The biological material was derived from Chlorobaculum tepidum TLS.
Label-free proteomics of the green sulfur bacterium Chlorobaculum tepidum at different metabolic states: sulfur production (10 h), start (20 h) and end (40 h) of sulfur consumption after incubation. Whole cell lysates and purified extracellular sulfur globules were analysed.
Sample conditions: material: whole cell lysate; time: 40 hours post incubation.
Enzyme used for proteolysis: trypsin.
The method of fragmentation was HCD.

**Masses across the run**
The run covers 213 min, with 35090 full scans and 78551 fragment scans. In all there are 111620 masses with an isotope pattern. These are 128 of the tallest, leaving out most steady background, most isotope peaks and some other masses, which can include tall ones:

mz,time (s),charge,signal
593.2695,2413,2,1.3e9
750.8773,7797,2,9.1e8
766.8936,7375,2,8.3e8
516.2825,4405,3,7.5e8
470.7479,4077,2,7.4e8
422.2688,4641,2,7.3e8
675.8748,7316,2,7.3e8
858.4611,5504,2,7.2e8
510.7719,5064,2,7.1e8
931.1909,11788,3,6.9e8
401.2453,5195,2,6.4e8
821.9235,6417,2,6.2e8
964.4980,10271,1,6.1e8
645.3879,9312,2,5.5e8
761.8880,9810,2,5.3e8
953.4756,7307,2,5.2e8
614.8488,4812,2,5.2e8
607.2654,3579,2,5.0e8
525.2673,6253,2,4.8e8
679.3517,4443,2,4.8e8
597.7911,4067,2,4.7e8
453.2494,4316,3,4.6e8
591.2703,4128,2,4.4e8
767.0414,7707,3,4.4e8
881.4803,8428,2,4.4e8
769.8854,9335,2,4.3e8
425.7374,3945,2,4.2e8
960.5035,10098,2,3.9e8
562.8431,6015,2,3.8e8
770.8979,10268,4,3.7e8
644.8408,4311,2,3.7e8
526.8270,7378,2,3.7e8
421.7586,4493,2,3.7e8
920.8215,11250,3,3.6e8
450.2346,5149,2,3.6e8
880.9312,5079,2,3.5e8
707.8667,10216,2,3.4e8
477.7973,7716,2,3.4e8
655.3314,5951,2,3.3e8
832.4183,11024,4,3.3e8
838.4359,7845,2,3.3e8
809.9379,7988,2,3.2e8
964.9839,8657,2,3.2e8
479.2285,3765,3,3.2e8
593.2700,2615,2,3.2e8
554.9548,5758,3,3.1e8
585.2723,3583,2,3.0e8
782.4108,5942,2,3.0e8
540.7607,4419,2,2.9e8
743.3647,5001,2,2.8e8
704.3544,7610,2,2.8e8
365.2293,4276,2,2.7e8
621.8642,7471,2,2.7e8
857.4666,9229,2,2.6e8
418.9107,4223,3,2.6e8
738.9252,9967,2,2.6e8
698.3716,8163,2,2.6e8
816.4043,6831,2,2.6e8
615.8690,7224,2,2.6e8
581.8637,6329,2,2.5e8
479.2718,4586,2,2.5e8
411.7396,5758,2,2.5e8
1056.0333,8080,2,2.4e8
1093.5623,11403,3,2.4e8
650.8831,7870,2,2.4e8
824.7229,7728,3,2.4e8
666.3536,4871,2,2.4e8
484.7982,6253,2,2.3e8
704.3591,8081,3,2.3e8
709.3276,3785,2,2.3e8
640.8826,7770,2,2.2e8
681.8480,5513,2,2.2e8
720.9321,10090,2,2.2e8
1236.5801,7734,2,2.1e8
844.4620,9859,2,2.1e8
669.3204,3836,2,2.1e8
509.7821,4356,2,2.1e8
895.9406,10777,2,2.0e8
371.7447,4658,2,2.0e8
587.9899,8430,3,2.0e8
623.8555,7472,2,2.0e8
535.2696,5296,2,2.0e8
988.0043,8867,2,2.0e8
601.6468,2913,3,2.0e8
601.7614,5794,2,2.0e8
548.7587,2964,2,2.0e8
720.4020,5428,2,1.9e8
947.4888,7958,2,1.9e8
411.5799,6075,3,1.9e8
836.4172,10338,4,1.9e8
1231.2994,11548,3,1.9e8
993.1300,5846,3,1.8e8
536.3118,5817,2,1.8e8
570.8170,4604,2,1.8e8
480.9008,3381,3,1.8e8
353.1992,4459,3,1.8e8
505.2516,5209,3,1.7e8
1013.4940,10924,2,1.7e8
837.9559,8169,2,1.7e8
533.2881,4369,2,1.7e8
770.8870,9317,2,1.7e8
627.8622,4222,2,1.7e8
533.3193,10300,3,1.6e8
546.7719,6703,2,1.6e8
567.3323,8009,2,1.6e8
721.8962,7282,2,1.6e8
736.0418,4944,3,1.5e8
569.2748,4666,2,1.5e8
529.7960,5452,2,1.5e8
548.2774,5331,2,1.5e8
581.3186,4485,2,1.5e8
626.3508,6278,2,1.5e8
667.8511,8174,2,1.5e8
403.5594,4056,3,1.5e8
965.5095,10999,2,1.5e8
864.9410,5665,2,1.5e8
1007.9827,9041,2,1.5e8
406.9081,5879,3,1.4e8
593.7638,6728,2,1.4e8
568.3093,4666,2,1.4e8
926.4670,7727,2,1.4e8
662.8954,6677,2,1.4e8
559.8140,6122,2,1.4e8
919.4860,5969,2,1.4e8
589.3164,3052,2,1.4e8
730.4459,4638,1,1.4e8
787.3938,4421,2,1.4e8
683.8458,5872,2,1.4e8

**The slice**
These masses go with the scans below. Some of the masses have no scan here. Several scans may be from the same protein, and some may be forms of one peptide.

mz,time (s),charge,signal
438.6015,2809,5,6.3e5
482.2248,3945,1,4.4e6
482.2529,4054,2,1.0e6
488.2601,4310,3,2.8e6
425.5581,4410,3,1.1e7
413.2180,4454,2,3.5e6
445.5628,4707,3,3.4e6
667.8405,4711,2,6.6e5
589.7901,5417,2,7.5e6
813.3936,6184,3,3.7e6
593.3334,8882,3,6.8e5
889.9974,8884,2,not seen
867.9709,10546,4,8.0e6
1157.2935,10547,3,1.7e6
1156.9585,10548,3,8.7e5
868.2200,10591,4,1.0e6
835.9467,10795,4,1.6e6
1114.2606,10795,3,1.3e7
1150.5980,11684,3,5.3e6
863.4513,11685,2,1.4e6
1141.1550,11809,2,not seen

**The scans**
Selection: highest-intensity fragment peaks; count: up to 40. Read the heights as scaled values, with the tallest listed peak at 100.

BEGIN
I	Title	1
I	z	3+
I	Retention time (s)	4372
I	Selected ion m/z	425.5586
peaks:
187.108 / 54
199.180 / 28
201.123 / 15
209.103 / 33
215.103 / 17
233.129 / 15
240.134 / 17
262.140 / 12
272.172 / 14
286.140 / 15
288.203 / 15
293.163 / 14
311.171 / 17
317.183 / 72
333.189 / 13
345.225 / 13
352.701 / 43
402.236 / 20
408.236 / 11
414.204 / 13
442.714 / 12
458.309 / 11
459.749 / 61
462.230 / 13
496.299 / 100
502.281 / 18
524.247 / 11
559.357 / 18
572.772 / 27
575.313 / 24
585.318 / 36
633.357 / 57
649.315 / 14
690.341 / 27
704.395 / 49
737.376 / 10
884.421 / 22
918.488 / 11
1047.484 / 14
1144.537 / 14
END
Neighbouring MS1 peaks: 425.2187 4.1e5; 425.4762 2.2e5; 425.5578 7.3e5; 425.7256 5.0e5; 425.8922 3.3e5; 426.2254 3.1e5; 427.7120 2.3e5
Peak identities: 496.299 = y4, 317.183 = y5^2+, 459.749 = y8^2+, 633.357 = y5, 187.108 = internal DV-CO, 704.395 = y6, 352.701 = y6^2+, 209.103 = internal AH, 402.236 = y7^2+, 215.103 = internal DV, 286.140 = internal GLD, 288.203 = y2, 918.488 = y8, 408.236 = y3-NH3
Best hit: EGGLDVAHAHLR (prob. 99%)
From: Alpha oxoglutarate ferredoxin oxidoreductase, alpha subunit (CT0163, Q8KG07)
Probably co-isolated: LIAEKPYGHDLESAR [z=4] - 333.189 = y3, 462.230 = y4, 575.313 = y5, 690.341 = y6, 884.421 = y8, 1047.484 = y9, 1144.537 = y10

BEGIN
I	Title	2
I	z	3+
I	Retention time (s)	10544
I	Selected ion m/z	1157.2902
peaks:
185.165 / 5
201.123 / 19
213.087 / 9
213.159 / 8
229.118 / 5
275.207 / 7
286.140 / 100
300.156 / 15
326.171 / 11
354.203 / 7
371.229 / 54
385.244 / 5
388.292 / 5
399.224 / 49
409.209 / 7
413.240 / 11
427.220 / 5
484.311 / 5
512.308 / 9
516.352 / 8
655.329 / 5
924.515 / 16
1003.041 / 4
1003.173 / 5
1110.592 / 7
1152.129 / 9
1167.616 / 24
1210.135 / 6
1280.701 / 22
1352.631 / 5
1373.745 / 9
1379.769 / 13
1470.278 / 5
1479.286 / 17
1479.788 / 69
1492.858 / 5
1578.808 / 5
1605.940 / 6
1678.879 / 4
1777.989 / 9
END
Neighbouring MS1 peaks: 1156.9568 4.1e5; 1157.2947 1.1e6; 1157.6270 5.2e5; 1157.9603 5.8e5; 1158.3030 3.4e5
Peak identities: 286.140 = b3, 1479.788 = y28^2+, 371.229 = a4, 399.224 = b4, 1167.616 = y11, 1280.701 = y12, 201.123 = internal DI-CO, 924.515 = y9, 300.156 = internal ADI, 1379.769 = y13, 413.240 = internal ADII, 326.171 = internal IPD, 1373.745 = y26^2+, 512.308 = b5, 1152.129 = b22^2+, 213.087 = internal PD, 1777.989 = y17, 516.352 = y5, 213.159 = internal LV, 275.207 = y2, 1110.592 = y10, 1605.940 = y15, 1210.135 = y23^2+, 484.311 = a5, 229.118 = internal DI, 655.329 = internal PDLTID, 388.292 = y3, 427.220 = internal PDLT, 1492.858 = y14, 185.165 = internal LV-CO
Best hit: VADIIPDLTIDN[Deamidated]GPEKGDLLVLGWGSTYGAIKK (prob. 65%); else VADIIPDLTIDNGPEKGDLLVLGWGSTYGAIKK picked at isotope +1 (prob. 15%)
The extra dalton could be deamidation or an isotope peak.
From: Alpha oxoglutarate ferredoxin oxidoreductase, alpha subunit (CT0163, Q8KG07), if the peptide is right

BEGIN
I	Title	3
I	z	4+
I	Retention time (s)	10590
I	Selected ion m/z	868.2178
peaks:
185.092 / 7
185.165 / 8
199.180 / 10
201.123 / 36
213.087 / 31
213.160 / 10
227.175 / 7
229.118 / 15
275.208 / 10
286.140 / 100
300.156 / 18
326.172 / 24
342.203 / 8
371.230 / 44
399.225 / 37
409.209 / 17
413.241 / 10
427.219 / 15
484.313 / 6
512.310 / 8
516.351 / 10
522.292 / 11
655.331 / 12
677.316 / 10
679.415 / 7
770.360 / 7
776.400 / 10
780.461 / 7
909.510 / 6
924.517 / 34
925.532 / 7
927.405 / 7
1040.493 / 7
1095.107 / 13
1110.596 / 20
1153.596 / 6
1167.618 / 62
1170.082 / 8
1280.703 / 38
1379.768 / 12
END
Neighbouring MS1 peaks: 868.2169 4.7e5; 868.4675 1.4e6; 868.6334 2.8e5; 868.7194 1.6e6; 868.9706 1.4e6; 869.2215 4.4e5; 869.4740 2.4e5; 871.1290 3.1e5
Peak identities: 286.140 = b3, 1167.618 = y11, 371.230 = a4, 1280.703 = y12, 399.225 = b4, 201.123 = internal DI-CO, 924.517 = y9, 213.087 = internal PD, 326.172 = internal IPD, 1110.596 = y10, 300.156 = internal ADI, 427.219 = internal PDLT, 229.118 = internal DI, 1095.107 = y21^2+, 655.331 = internal PDLTID, 1379.768 = y13, 213.160 = internal LV, 275.208 = y2, 413.241 = internal ADII, 199.180 = internal II-CO, 516.351 = y5, 342.203 = internal DII, 512.310 = b5, 185.165 = internal LV-CO, 227.175 = internal II, 185.092 = internal PD-CO, 780.461 = y7, 679.415 = y6, 484.313 = a5
Best hit: VADIIPDLTIDN[Deamidated]GPEKGDLLVLGWGSTYGAIKK (prob. 75%)
From: Alpha oxoglutarate ferredoxin oxidoreductase, alpha subunit (CT0163, Q8KG07), if the peptide is right

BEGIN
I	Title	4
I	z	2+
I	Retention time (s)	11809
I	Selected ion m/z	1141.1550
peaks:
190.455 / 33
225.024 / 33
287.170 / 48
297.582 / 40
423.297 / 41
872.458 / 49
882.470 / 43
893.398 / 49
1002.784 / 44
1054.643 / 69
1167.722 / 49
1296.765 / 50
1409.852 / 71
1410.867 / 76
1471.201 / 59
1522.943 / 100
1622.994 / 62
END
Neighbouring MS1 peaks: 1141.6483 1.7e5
Peak identities: 1522.943 = y13, 1410.867 = y12 isotope, 1409.852 = y12, 1054.643 = y9, 1296.765 = y11, 1167.722 = y10, 872.458 = b9, 423.297 = internal LPLV
Best hit: TEGMGLAVILELPLVIINVMR (prob. 90%)
From: Alpha oxoglutarate ferredoxin oxidoreductase, alpha subunit (CT0163, Q8KG07)

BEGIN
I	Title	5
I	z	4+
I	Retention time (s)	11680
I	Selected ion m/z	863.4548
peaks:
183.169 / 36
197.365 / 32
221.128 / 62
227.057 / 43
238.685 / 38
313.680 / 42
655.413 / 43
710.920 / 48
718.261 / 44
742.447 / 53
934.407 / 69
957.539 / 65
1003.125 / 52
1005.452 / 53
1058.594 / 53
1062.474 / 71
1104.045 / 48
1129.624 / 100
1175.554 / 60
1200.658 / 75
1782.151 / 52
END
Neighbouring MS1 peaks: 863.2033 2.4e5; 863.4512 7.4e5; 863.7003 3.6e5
Peak identities: 1129.624 = y12, 1200.658 = y13, 1062.474 = b10, 934.407 = b8, 957.539 = y10, 221.128 = a2, 1175.554 = b11, 742.447 = y8, 1005.452 = b9, 1058.594 = y11, 655.413 = y7
Best hit: TFQAEDEIAGILTSIGAAYGGALAATNTSGPGLALK picked at isotope +1 (prob. 90%)
From: Alpha oxoglutarate ferredoxin oxidoreductase, alpha subunit (CT0163, Q8KG07)

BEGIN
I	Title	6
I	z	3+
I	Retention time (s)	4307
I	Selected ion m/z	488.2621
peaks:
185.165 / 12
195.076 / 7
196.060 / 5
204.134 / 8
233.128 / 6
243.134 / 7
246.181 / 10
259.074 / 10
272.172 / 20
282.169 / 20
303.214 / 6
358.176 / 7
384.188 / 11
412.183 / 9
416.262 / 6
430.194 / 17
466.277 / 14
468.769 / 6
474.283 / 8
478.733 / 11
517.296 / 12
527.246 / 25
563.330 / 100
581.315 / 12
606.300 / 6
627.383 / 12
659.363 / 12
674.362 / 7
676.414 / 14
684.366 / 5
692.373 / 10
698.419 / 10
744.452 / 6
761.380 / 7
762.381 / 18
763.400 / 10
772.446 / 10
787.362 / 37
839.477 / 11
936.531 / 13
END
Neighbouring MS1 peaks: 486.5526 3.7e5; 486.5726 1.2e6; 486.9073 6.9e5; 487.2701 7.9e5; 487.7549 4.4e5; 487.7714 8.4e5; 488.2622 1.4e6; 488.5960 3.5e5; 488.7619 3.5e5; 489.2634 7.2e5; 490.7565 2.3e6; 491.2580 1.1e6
Peak identities: 563.330 = y4, 787.362 = b7, 527.246 = b5, 282.169 = y4^2+, 430.194 = b4, 676.414 = y5, 466.277 = y3, 936.531 = y7, 517.296 = y8^2+, 839.477 = y6, 412.183 = b4-H2O, 358.176 = internal PPY, 303.214 = y2, 468.769 = y7^2+
Best hit: KADDPPYLPYKR (prob. 99%)
From: Alpha oxoglutarate ferredoxin oxidoreductase, alpha subunit (CT0163, Q8KG07)

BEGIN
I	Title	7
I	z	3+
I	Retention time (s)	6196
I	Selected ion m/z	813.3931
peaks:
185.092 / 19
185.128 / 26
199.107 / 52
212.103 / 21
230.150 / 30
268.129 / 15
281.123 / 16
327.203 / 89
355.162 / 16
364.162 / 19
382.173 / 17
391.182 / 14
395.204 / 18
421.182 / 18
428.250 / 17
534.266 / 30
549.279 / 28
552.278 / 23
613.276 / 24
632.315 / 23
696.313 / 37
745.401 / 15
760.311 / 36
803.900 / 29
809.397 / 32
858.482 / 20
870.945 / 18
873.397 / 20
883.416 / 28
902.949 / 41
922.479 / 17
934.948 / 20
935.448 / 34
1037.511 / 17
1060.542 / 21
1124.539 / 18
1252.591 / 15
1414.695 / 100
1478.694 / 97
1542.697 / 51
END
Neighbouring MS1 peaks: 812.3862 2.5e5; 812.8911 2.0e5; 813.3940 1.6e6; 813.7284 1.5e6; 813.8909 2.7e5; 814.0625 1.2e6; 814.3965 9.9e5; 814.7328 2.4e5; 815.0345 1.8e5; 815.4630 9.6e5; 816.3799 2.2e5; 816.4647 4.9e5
Peak identities: 1478.694 = y13-CH4SO, 327.203 = internal PTK, 1542.697 = y13, 902.949 = y16-CH4SO^2+, 696.313 = y6-CH4SO, 760.311 = y6, 935.448 = y16^2+ isotope, 809.397 = y7-CH4SO, 549.279 = y5-CH4SO, 613.276 = y5, 552.278 = b7-H2O, 212.103 = b3, 934.948 = y16^2+, 873.397 = y7, 1124.539 = y10-CH4SO, 395.204 = y3, 382.173 = b5-H2O, 922.479 = y8-CH4SO, 1037.511 = y9-CH4SO, 281.123 = b4-H2O, 355.162 = internal PEQ
Best hit: GGPSTGLPTKPEQSDLLM[Oxidation]AM[Oxidation]YGR (prob. 90%)
From: Alpha oxoglutarate ferredoxin oxidoreductase, alpha subunit (CT0163, Q8KG07)

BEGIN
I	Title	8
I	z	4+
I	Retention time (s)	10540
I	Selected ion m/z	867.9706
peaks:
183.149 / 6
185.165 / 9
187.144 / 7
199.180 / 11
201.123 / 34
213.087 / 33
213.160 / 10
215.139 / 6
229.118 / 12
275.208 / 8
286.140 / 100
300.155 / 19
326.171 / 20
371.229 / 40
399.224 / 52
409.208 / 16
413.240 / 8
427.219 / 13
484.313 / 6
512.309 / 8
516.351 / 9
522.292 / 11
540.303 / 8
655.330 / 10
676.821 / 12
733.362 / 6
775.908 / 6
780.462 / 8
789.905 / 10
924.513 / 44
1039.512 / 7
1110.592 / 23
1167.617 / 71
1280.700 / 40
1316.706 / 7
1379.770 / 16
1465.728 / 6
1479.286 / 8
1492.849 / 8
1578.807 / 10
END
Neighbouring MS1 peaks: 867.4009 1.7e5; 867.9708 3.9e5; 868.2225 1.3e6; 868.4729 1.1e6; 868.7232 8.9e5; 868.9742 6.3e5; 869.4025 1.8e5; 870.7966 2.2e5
Peak identities: 286.140 = b3, 1167.617 = y11, 399.224 = b4, 924.513 = y9, 371.229 = a4, 1280.700 = y12, 201.123 = internal DI-CO, 213.087 = internal PD, 1110.592 = y10, 326.171 = internal IPD, 300.155 = internal ADI, 1379.770 = y13, 427.219 = internal PDLT, 229.118 = internal DI, 655.330 = internal PDLTID, 213.160 = internal LV, 185.165 = internal LV-CO, 516.351 = y5, 780.462 = y7, 1492.849 = y14, 413.240 = internal ADII, 512.309 = b5, 275.208 = y2, 540.303 = internal PDLTI, 1479.286 = y28^2+, 187.144 = internal LT-CO, 1316.706 = y25^2+, 215.139 = internal LT, 484.313 = a5
Best hit: VADIIPDLTIDNGPEKGDLLVLGWGSTYGAIKK (prob. 90%)
From: Alpha oxoglutarate ferredoxin oxidoreductase, alpha subunit (CT0163, Q8KG07)

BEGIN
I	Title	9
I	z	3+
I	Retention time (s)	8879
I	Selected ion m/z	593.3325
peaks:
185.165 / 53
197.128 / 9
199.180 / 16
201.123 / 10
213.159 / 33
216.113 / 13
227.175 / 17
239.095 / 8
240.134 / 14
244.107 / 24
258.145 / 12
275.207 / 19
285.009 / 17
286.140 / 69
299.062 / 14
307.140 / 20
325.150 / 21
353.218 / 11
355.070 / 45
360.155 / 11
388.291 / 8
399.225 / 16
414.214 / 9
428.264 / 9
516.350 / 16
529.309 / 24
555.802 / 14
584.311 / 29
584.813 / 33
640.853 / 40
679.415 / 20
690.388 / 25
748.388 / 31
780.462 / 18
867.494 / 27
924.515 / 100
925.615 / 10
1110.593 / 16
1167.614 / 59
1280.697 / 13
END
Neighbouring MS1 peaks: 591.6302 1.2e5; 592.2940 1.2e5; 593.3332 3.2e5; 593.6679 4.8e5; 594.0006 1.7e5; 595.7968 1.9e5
Against scan 8, this peptide measures about 1690.88 Da lighter. The peaks in common include scan 8's y2, y5, y7, y9, y10, y11 and y12.
Peak identities: 924.515 = y9, 286.140 = b3, 1167.614 = y11, 185.165 = internal LV-CO, 640.853 = y12^2+, 584.813 = y11^2+ isotope, 213.159 = internal LV, 584.311 = y11^2+, 867.494 = y8, 690.388 = y13^2+, 244.107 = internal GW, 679.415 = y6, 275.207 = y2, 780.462 = y7, 227.175 = internal LL, 399.225 = b4, 1110.593 = y10, 516.350 = y5, 199.180 = internal LL-CO, 555.802 = y10^2+, 1280.697 = y12, 216.113 = internal GW-CO, 258.145 = a3, 414.214 = internal LGWG, 388.291 = y3
Best hit: GDLLVLGWGSTYGAIKK (prob. 99%)
From: Alpha oxoglutarate ferredoxin oxidoreductase, alpha subunit (CT0163, Q8KG07)

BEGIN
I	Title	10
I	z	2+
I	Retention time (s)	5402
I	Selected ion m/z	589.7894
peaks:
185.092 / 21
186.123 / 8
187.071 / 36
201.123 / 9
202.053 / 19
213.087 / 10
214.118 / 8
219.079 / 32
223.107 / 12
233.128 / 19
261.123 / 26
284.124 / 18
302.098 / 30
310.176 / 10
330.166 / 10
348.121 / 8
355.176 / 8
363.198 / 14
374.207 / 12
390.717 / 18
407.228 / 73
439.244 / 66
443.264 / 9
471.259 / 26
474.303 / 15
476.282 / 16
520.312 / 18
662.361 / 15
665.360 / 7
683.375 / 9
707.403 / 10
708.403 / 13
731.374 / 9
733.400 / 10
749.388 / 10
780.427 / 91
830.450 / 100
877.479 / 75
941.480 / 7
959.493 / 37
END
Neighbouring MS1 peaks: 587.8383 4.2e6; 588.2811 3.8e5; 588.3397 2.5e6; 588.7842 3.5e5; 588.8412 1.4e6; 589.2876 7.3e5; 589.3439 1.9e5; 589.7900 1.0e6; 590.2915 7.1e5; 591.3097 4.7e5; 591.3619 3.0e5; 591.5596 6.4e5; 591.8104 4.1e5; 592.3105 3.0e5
Peak identities: 780.427 = y6, 877.479 = y7, 407.228 = y3, 439.244 = y7^2+, 187.071 = b2, 302.098 = b3, 471.259 = internal PPYL, 261.123 = internal PY, 185.092 = internal DP-CO, 233.128 = internal PY-CO, 520.312 = y4, 390.717 = y6^2+, 374.207 = internal PYL, 213.087 = internal DP, 310.176 = y2, 731.374 = internal PPYLPY, 683.375 = y5
Best hit: ADDPPYLPYK (prob. 99%)
From: Alpha oxoglutarate ferredoxin oxidoreductase, alpha subunit (CT0163, Q8KG07)
Probably co-isolated: AM[Oxidation]EPAWITSR [z=2] - 219.079 = b2, 348.121 = b3, 363.198 = y3, 476.282 = y4, 662.361 = y5, 733.400 = y6, 830.450 = y7, 959.493 = y8

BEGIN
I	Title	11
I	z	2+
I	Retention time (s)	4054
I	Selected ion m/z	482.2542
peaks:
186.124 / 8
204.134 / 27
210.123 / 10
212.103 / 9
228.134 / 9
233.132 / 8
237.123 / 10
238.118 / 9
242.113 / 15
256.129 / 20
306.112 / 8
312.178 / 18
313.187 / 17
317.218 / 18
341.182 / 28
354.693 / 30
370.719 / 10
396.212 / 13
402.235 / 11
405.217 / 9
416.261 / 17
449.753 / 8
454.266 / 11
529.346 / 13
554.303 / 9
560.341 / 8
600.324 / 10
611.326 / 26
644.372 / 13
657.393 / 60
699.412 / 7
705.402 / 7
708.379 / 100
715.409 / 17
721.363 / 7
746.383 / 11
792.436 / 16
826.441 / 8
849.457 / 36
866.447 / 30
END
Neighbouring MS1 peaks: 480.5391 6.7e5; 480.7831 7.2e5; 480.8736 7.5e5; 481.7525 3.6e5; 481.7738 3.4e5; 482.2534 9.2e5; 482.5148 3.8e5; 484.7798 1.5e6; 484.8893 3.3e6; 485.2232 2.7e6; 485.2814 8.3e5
Peak identities: 708.379 = y6, 354.693 = y6^2+, 866.447 = y8, 611.326 = y5, 256.129 = b3, 312.178 = y2, 396.212 = y7-H2O^2+, 405.217 = y7^2+, 554.303 = y4, 228.134 = a3, 238.118 = b3-H2O
Best hit: PGTPGLEHR (prob. 99%)
From: Alpha oxoglutarate ferredoxin oxidoreductase, alpha subunit (CT0163, Q8KG07)

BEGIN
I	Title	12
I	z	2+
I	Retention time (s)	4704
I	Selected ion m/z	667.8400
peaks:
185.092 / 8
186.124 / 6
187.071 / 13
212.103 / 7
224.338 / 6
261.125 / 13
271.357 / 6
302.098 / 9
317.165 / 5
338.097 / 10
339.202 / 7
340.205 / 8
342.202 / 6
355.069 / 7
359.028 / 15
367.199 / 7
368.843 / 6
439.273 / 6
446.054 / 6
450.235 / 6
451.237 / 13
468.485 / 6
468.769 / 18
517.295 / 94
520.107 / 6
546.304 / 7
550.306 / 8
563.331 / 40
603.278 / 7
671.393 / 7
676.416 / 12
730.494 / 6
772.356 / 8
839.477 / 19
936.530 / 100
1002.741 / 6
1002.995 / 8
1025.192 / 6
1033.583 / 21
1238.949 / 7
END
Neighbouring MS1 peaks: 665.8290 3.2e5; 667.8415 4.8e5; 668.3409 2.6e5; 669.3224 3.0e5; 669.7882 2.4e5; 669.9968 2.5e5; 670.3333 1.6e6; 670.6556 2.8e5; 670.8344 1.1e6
Against scan 6, this peptide measures about 128.10 Da lighter. Recurring here: that scan's y4, y5, y6, y7, y7^2+ and y8^2+. Moved by the same mass: scan 6's b4 to 302.098 (b3 here).
Peak identities: 936.530 = y7, 517.295 = y8^2+, 563.331 = y4, 1033.583 = y8, 839.477 = y6, 468.769 = y7^2+, 187.071 = b2, 261.125 = internal PY, 676.416 = y5, 302.098 = b3, 772.356 = b7, 546.304 = y4-NH3
Best hit: ADDPPYLPYKR (prob. 99%)
From: Alpha oxoglutarate ferredoxin oxidoreductase, alpha subunit (CT0163, Q8KG07)

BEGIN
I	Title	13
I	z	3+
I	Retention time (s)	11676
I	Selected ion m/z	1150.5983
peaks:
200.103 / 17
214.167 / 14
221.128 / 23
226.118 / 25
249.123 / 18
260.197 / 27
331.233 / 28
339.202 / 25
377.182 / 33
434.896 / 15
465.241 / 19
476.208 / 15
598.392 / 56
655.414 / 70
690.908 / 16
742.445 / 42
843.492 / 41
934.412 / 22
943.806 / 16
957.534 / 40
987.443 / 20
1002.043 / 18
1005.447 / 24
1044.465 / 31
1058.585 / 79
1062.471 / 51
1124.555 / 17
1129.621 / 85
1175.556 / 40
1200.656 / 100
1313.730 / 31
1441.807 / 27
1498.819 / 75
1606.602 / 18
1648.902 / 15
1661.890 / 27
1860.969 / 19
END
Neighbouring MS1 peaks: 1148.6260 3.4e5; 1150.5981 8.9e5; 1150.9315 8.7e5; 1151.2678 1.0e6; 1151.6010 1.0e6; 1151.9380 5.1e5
Peak identities: 1200.656 = y13, 1129.621 = y12, 1058.585 = y11, 1498.819 = y17, 655.414 = y7, 598.392 = y6, 1062.471 = b10, 742.445 = y8, 843.492 = y9, 1175.556 = b11, 957.534 = y10, 377.182 = b3, 1313.730 = y14, 1044.465 = b10-H2O, 331.233 = y3, 260.197 = y2, 1661.890 = y18, 1441.807 = y16, 339.202 = internal PGLA, 1005.447 = b9, 221.128 = a2, 934.412 = b8, 987.443 = b9-H2O, 1860.969 = y21, 249.123 = b2, 200.103 = internal QA
Best hit: TFQAEDEIAGILTSIGAAYGGALAATNTSGPGLALK (prob. 99%)
From: Alpha oxoglutarate ferredoxin oxidoreductase, alpha subunit (CT0163, Q8KG07)

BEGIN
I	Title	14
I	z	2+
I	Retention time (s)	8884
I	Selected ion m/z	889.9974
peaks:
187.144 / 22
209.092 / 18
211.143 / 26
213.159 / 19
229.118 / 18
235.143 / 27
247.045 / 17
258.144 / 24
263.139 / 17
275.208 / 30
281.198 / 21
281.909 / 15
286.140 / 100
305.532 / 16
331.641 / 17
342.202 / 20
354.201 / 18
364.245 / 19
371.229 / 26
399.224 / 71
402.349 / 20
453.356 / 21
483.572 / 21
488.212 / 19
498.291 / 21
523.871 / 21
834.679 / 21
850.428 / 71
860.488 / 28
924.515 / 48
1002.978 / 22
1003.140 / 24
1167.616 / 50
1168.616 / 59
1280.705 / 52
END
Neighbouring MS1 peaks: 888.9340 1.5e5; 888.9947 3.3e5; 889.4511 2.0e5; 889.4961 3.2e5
Peak identities: 286.140 = b3, 399.224 = b4, 1168.616 = y11 isotope, 1280.705 = y12, 1167.616 = y11, 924.515 = y9, 275.208 = y2, 371.229 = a4, 258.144 = a3, 498.291 = b5, 342.202 = internal DLL
Best hit: GDLLVLGWGSTYGAIKK picked at isotope +1 (prob. 90%)
From: Alpha oxoglutarate ferredoxin oxidoreductase, alpha subunit (CT0163, Q8KG07)

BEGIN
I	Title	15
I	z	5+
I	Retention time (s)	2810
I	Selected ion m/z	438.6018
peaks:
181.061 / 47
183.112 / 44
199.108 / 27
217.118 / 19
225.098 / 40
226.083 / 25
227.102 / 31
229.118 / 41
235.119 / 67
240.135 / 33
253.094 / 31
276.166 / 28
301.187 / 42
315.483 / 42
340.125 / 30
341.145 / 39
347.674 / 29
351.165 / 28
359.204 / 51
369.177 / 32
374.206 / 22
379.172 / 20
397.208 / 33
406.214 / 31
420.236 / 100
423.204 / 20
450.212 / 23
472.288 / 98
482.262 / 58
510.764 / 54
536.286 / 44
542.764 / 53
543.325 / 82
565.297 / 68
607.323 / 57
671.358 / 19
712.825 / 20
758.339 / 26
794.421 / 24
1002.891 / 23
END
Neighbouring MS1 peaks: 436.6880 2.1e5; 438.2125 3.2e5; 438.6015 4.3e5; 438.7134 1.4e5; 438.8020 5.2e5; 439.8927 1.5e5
Peak identities: 472.288 = y4-CH4SO, 543.325 = y5-CH4SO, 607.323 = y5, 510.764 = y9-CH4SO^2+, 542.764 = y9^2+, 359.204 = y3-CH4SO, 536.286 = y4, 225.098 = b2-H2O, 276.166 = y2, 226.083 = b2-NH3, 794.421 = y7-CH4SO, 423.204 = y3
Best hit: QNETGHVSHDPENHALM[Oxidation]TR (prob. 90%)
From: Alpha oxoglutarate ferredoxin oxidoreductase, alpha subunit (CT0163, Q8KG07)

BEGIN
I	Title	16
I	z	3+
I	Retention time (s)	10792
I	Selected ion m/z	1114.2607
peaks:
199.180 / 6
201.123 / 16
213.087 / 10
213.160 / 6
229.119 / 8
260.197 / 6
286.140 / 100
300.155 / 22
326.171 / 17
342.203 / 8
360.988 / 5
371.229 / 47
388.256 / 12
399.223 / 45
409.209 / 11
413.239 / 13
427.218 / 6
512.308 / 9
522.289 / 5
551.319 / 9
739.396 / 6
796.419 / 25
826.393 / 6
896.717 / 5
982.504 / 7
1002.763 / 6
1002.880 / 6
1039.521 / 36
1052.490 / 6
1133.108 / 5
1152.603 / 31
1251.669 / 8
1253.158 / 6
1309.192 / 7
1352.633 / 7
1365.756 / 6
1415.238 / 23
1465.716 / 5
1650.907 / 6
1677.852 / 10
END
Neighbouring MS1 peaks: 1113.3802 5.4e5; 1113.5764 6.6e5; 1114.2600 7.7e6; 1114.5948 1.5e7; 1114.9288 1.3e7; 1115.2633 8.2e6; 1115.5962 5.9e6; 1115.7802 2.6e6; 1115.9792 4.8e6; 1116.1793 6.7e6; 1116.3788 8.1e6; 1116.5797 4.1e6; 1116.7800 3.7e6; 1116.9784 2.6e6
Relative to scan 8, this peptide measures about 128.09 Da lighter. Recurring here: scan 8's b3, b4 and b5. Moved by the same mass: that scan's y5 to 388.256 (y4 here), y9 to 796.419 (y8 here), y10 to 982.504 (y9 here), y11 to 1039.521 (y10 here), y12 to 1152.603 (y11 here).
Peak identities: 286.140 = b3, 371.229 = y4-NH3, 399.223 = b4, 1039.521 = y10, 1152.603 = y11, 796.419 = y8, 1415.238 = y27^2+, 300.155 = internal ADI, 326.171 = internal IPD, 201.123 = internal DI-CO, 413.239 = internal ADII, 388.256 = y4, 213.087 = internal PD, 512.308 = b5, 551.319 = y5, 342.203 = internal DII, 1251.669 = y12, 229.119 = internal DI, 982.504 = y9, 1309.192 = y25^2+, 213.160 = internal LV, 260.197 = y2, 739.396 = y7, 427.218 = internal PDLT
Best hit: VADIIPDLTIDNGPEKGDLLVLGWGSTYGAIK (prob. 90%)
From: Alpha oxoglutarate ferredoxin oxidoreductase, alpha subunit (CT0163, Q8KG07)

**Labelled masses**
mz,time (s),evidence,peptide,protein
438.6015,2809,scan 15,QNETGHVSHDPENHALM[Oxidation]TR,"Alpha oxoglutarate ferredoxin oxidoreductase, alpha subunit (Q8KG07)"
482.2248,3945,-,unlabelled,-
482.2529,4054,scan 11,PGTPGLEHR,"Alpha oxoglutarate ferredoxin oxidoreductase, alpha subunit (Q8KG07)"
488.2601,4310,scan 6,KADDPPYLPYKR,"Alpha oxoglutarate ferredoxin oxidoreductase, alpha subunit (Q8KG07)"
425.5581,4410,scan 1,EGGLDVAHAHLR,"Alpha oxoglutarate ferredoxin oxidoreductase, alpha subunit (Q8KG07)"
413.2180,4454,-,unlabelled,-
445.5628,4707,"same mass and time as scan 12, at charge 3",ADDPPYLPYKR,"Alpha oxoglutarate ferredoxin oxidoreductase, alpha subunit (Q8KG07)"
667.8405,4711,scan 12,ADDPPYLPYKR,"Alpha oxoglutarate ferredoxin oxidoreductase, alpha subunit (Q8KG07)"
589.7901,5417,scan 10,ADDPPYLPYK,"Alpha oxoglutarate ferredoxin oxidoreductase, alpha subunit (Q8KG07)"
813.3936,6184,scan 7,GGPSTGLPTKPEQSDLLM[Oxidation]AM[Oxidation]YGR,"Alpha oxoglutarate ferredoxin oxidoreductase, alpha subunit (Q8KG07)"
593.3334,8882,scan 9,GDLLVLGWGSTYGAIKK,"Alpha oxoglutarate ferredoxin oxidoreductase, alpha subunit (Q8KG07)"
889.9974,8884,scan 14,GDLLVLGWGSTYGAIKK picked at isotope +1,"Alpha oxoglutarate ferredoxin oxidoreductase, alpha subunit (Q8KG07)"
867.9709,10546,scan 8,VADIIPDLTIDNGPEKGDLLVLGWGSTYGAIKK,"Alpha oxoglutarate ferredoxin oxidoreductase, alpha subunit (Q8KG07)"
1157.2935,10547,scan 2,VADIIPDLTIDN[Deamidated]GPEKGDLLVLGWGSTYGAIKK (uncertain),"Alpha oxoglutarate ferredoxin oxidoreductase, alpha subunit (Q8KG07), if the peptide is right"
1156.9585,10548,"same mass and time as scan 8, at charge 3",VADIIPDLTIDNGPEKGDLLVLGWGSTYGAIKK,"Alpha oxoglutarate ferredoxin oxidoreductase, alpha subunit (Q8KG07)"
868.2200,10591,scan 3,VADIIPDLTIDN[Deamidated]GPEKGDLLVLGWGSTYGAIKK (uncertain),"Alpha oxoglutarate ferredoxin oxidoreductase, alpha subunit (Q8KG07), if the peptide is right"
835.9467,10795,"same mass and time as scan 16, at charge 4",VADIIPDLTIDNGPEKGDLLVLGWGSTYGAIK,"Alpha oxoglutarate ferredoxin oxidoreductase, alpha subunit (Q8KG07)"
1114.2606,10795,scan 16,VADIIPDLTIDNGPEKGDLLVLGWGSTYGAIK,"Alpha oxoglutarate ferredoxin oxidoreductase, alpha subunit (Q8KG07)"
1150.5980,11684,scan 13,TFQAEDEIAGILTSIGAAYGGALAATNTSGPGLALK,"Alpha oxoglutarate ferredoxin oxidoreductase, alpha subunit (Q8KG07)"
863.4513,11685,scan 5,TFQAEDEIAGILTSIGAAYGGALAATNTSGPGLALK picked at isotope +1,"Alpha oxoglutarate ferredoxin oxidoreductase, alpha subunit (Q8KG07)"
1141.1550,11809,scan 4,TEGMGLAVILELPLVIINVMR,"Alpha oxoglutarate ferredoxin oxidoreductase, alpha subunit (Q8KG07)"

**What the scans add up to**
- Scans 1, 4, 5, 6, 7, 8, 9, 10, 11, 12, 13, 14, 15 and 16: 12 peptides of Alpha oxoglutarate ferredoxin oxidoreductase, alpha subunit (CT0163, Q8KG07). These scans cover residues 296-375, 445-456, 467-475, 482-500, 509-541 and 548-559 of its 627 residues. Scans 2 and 3 may belong here too.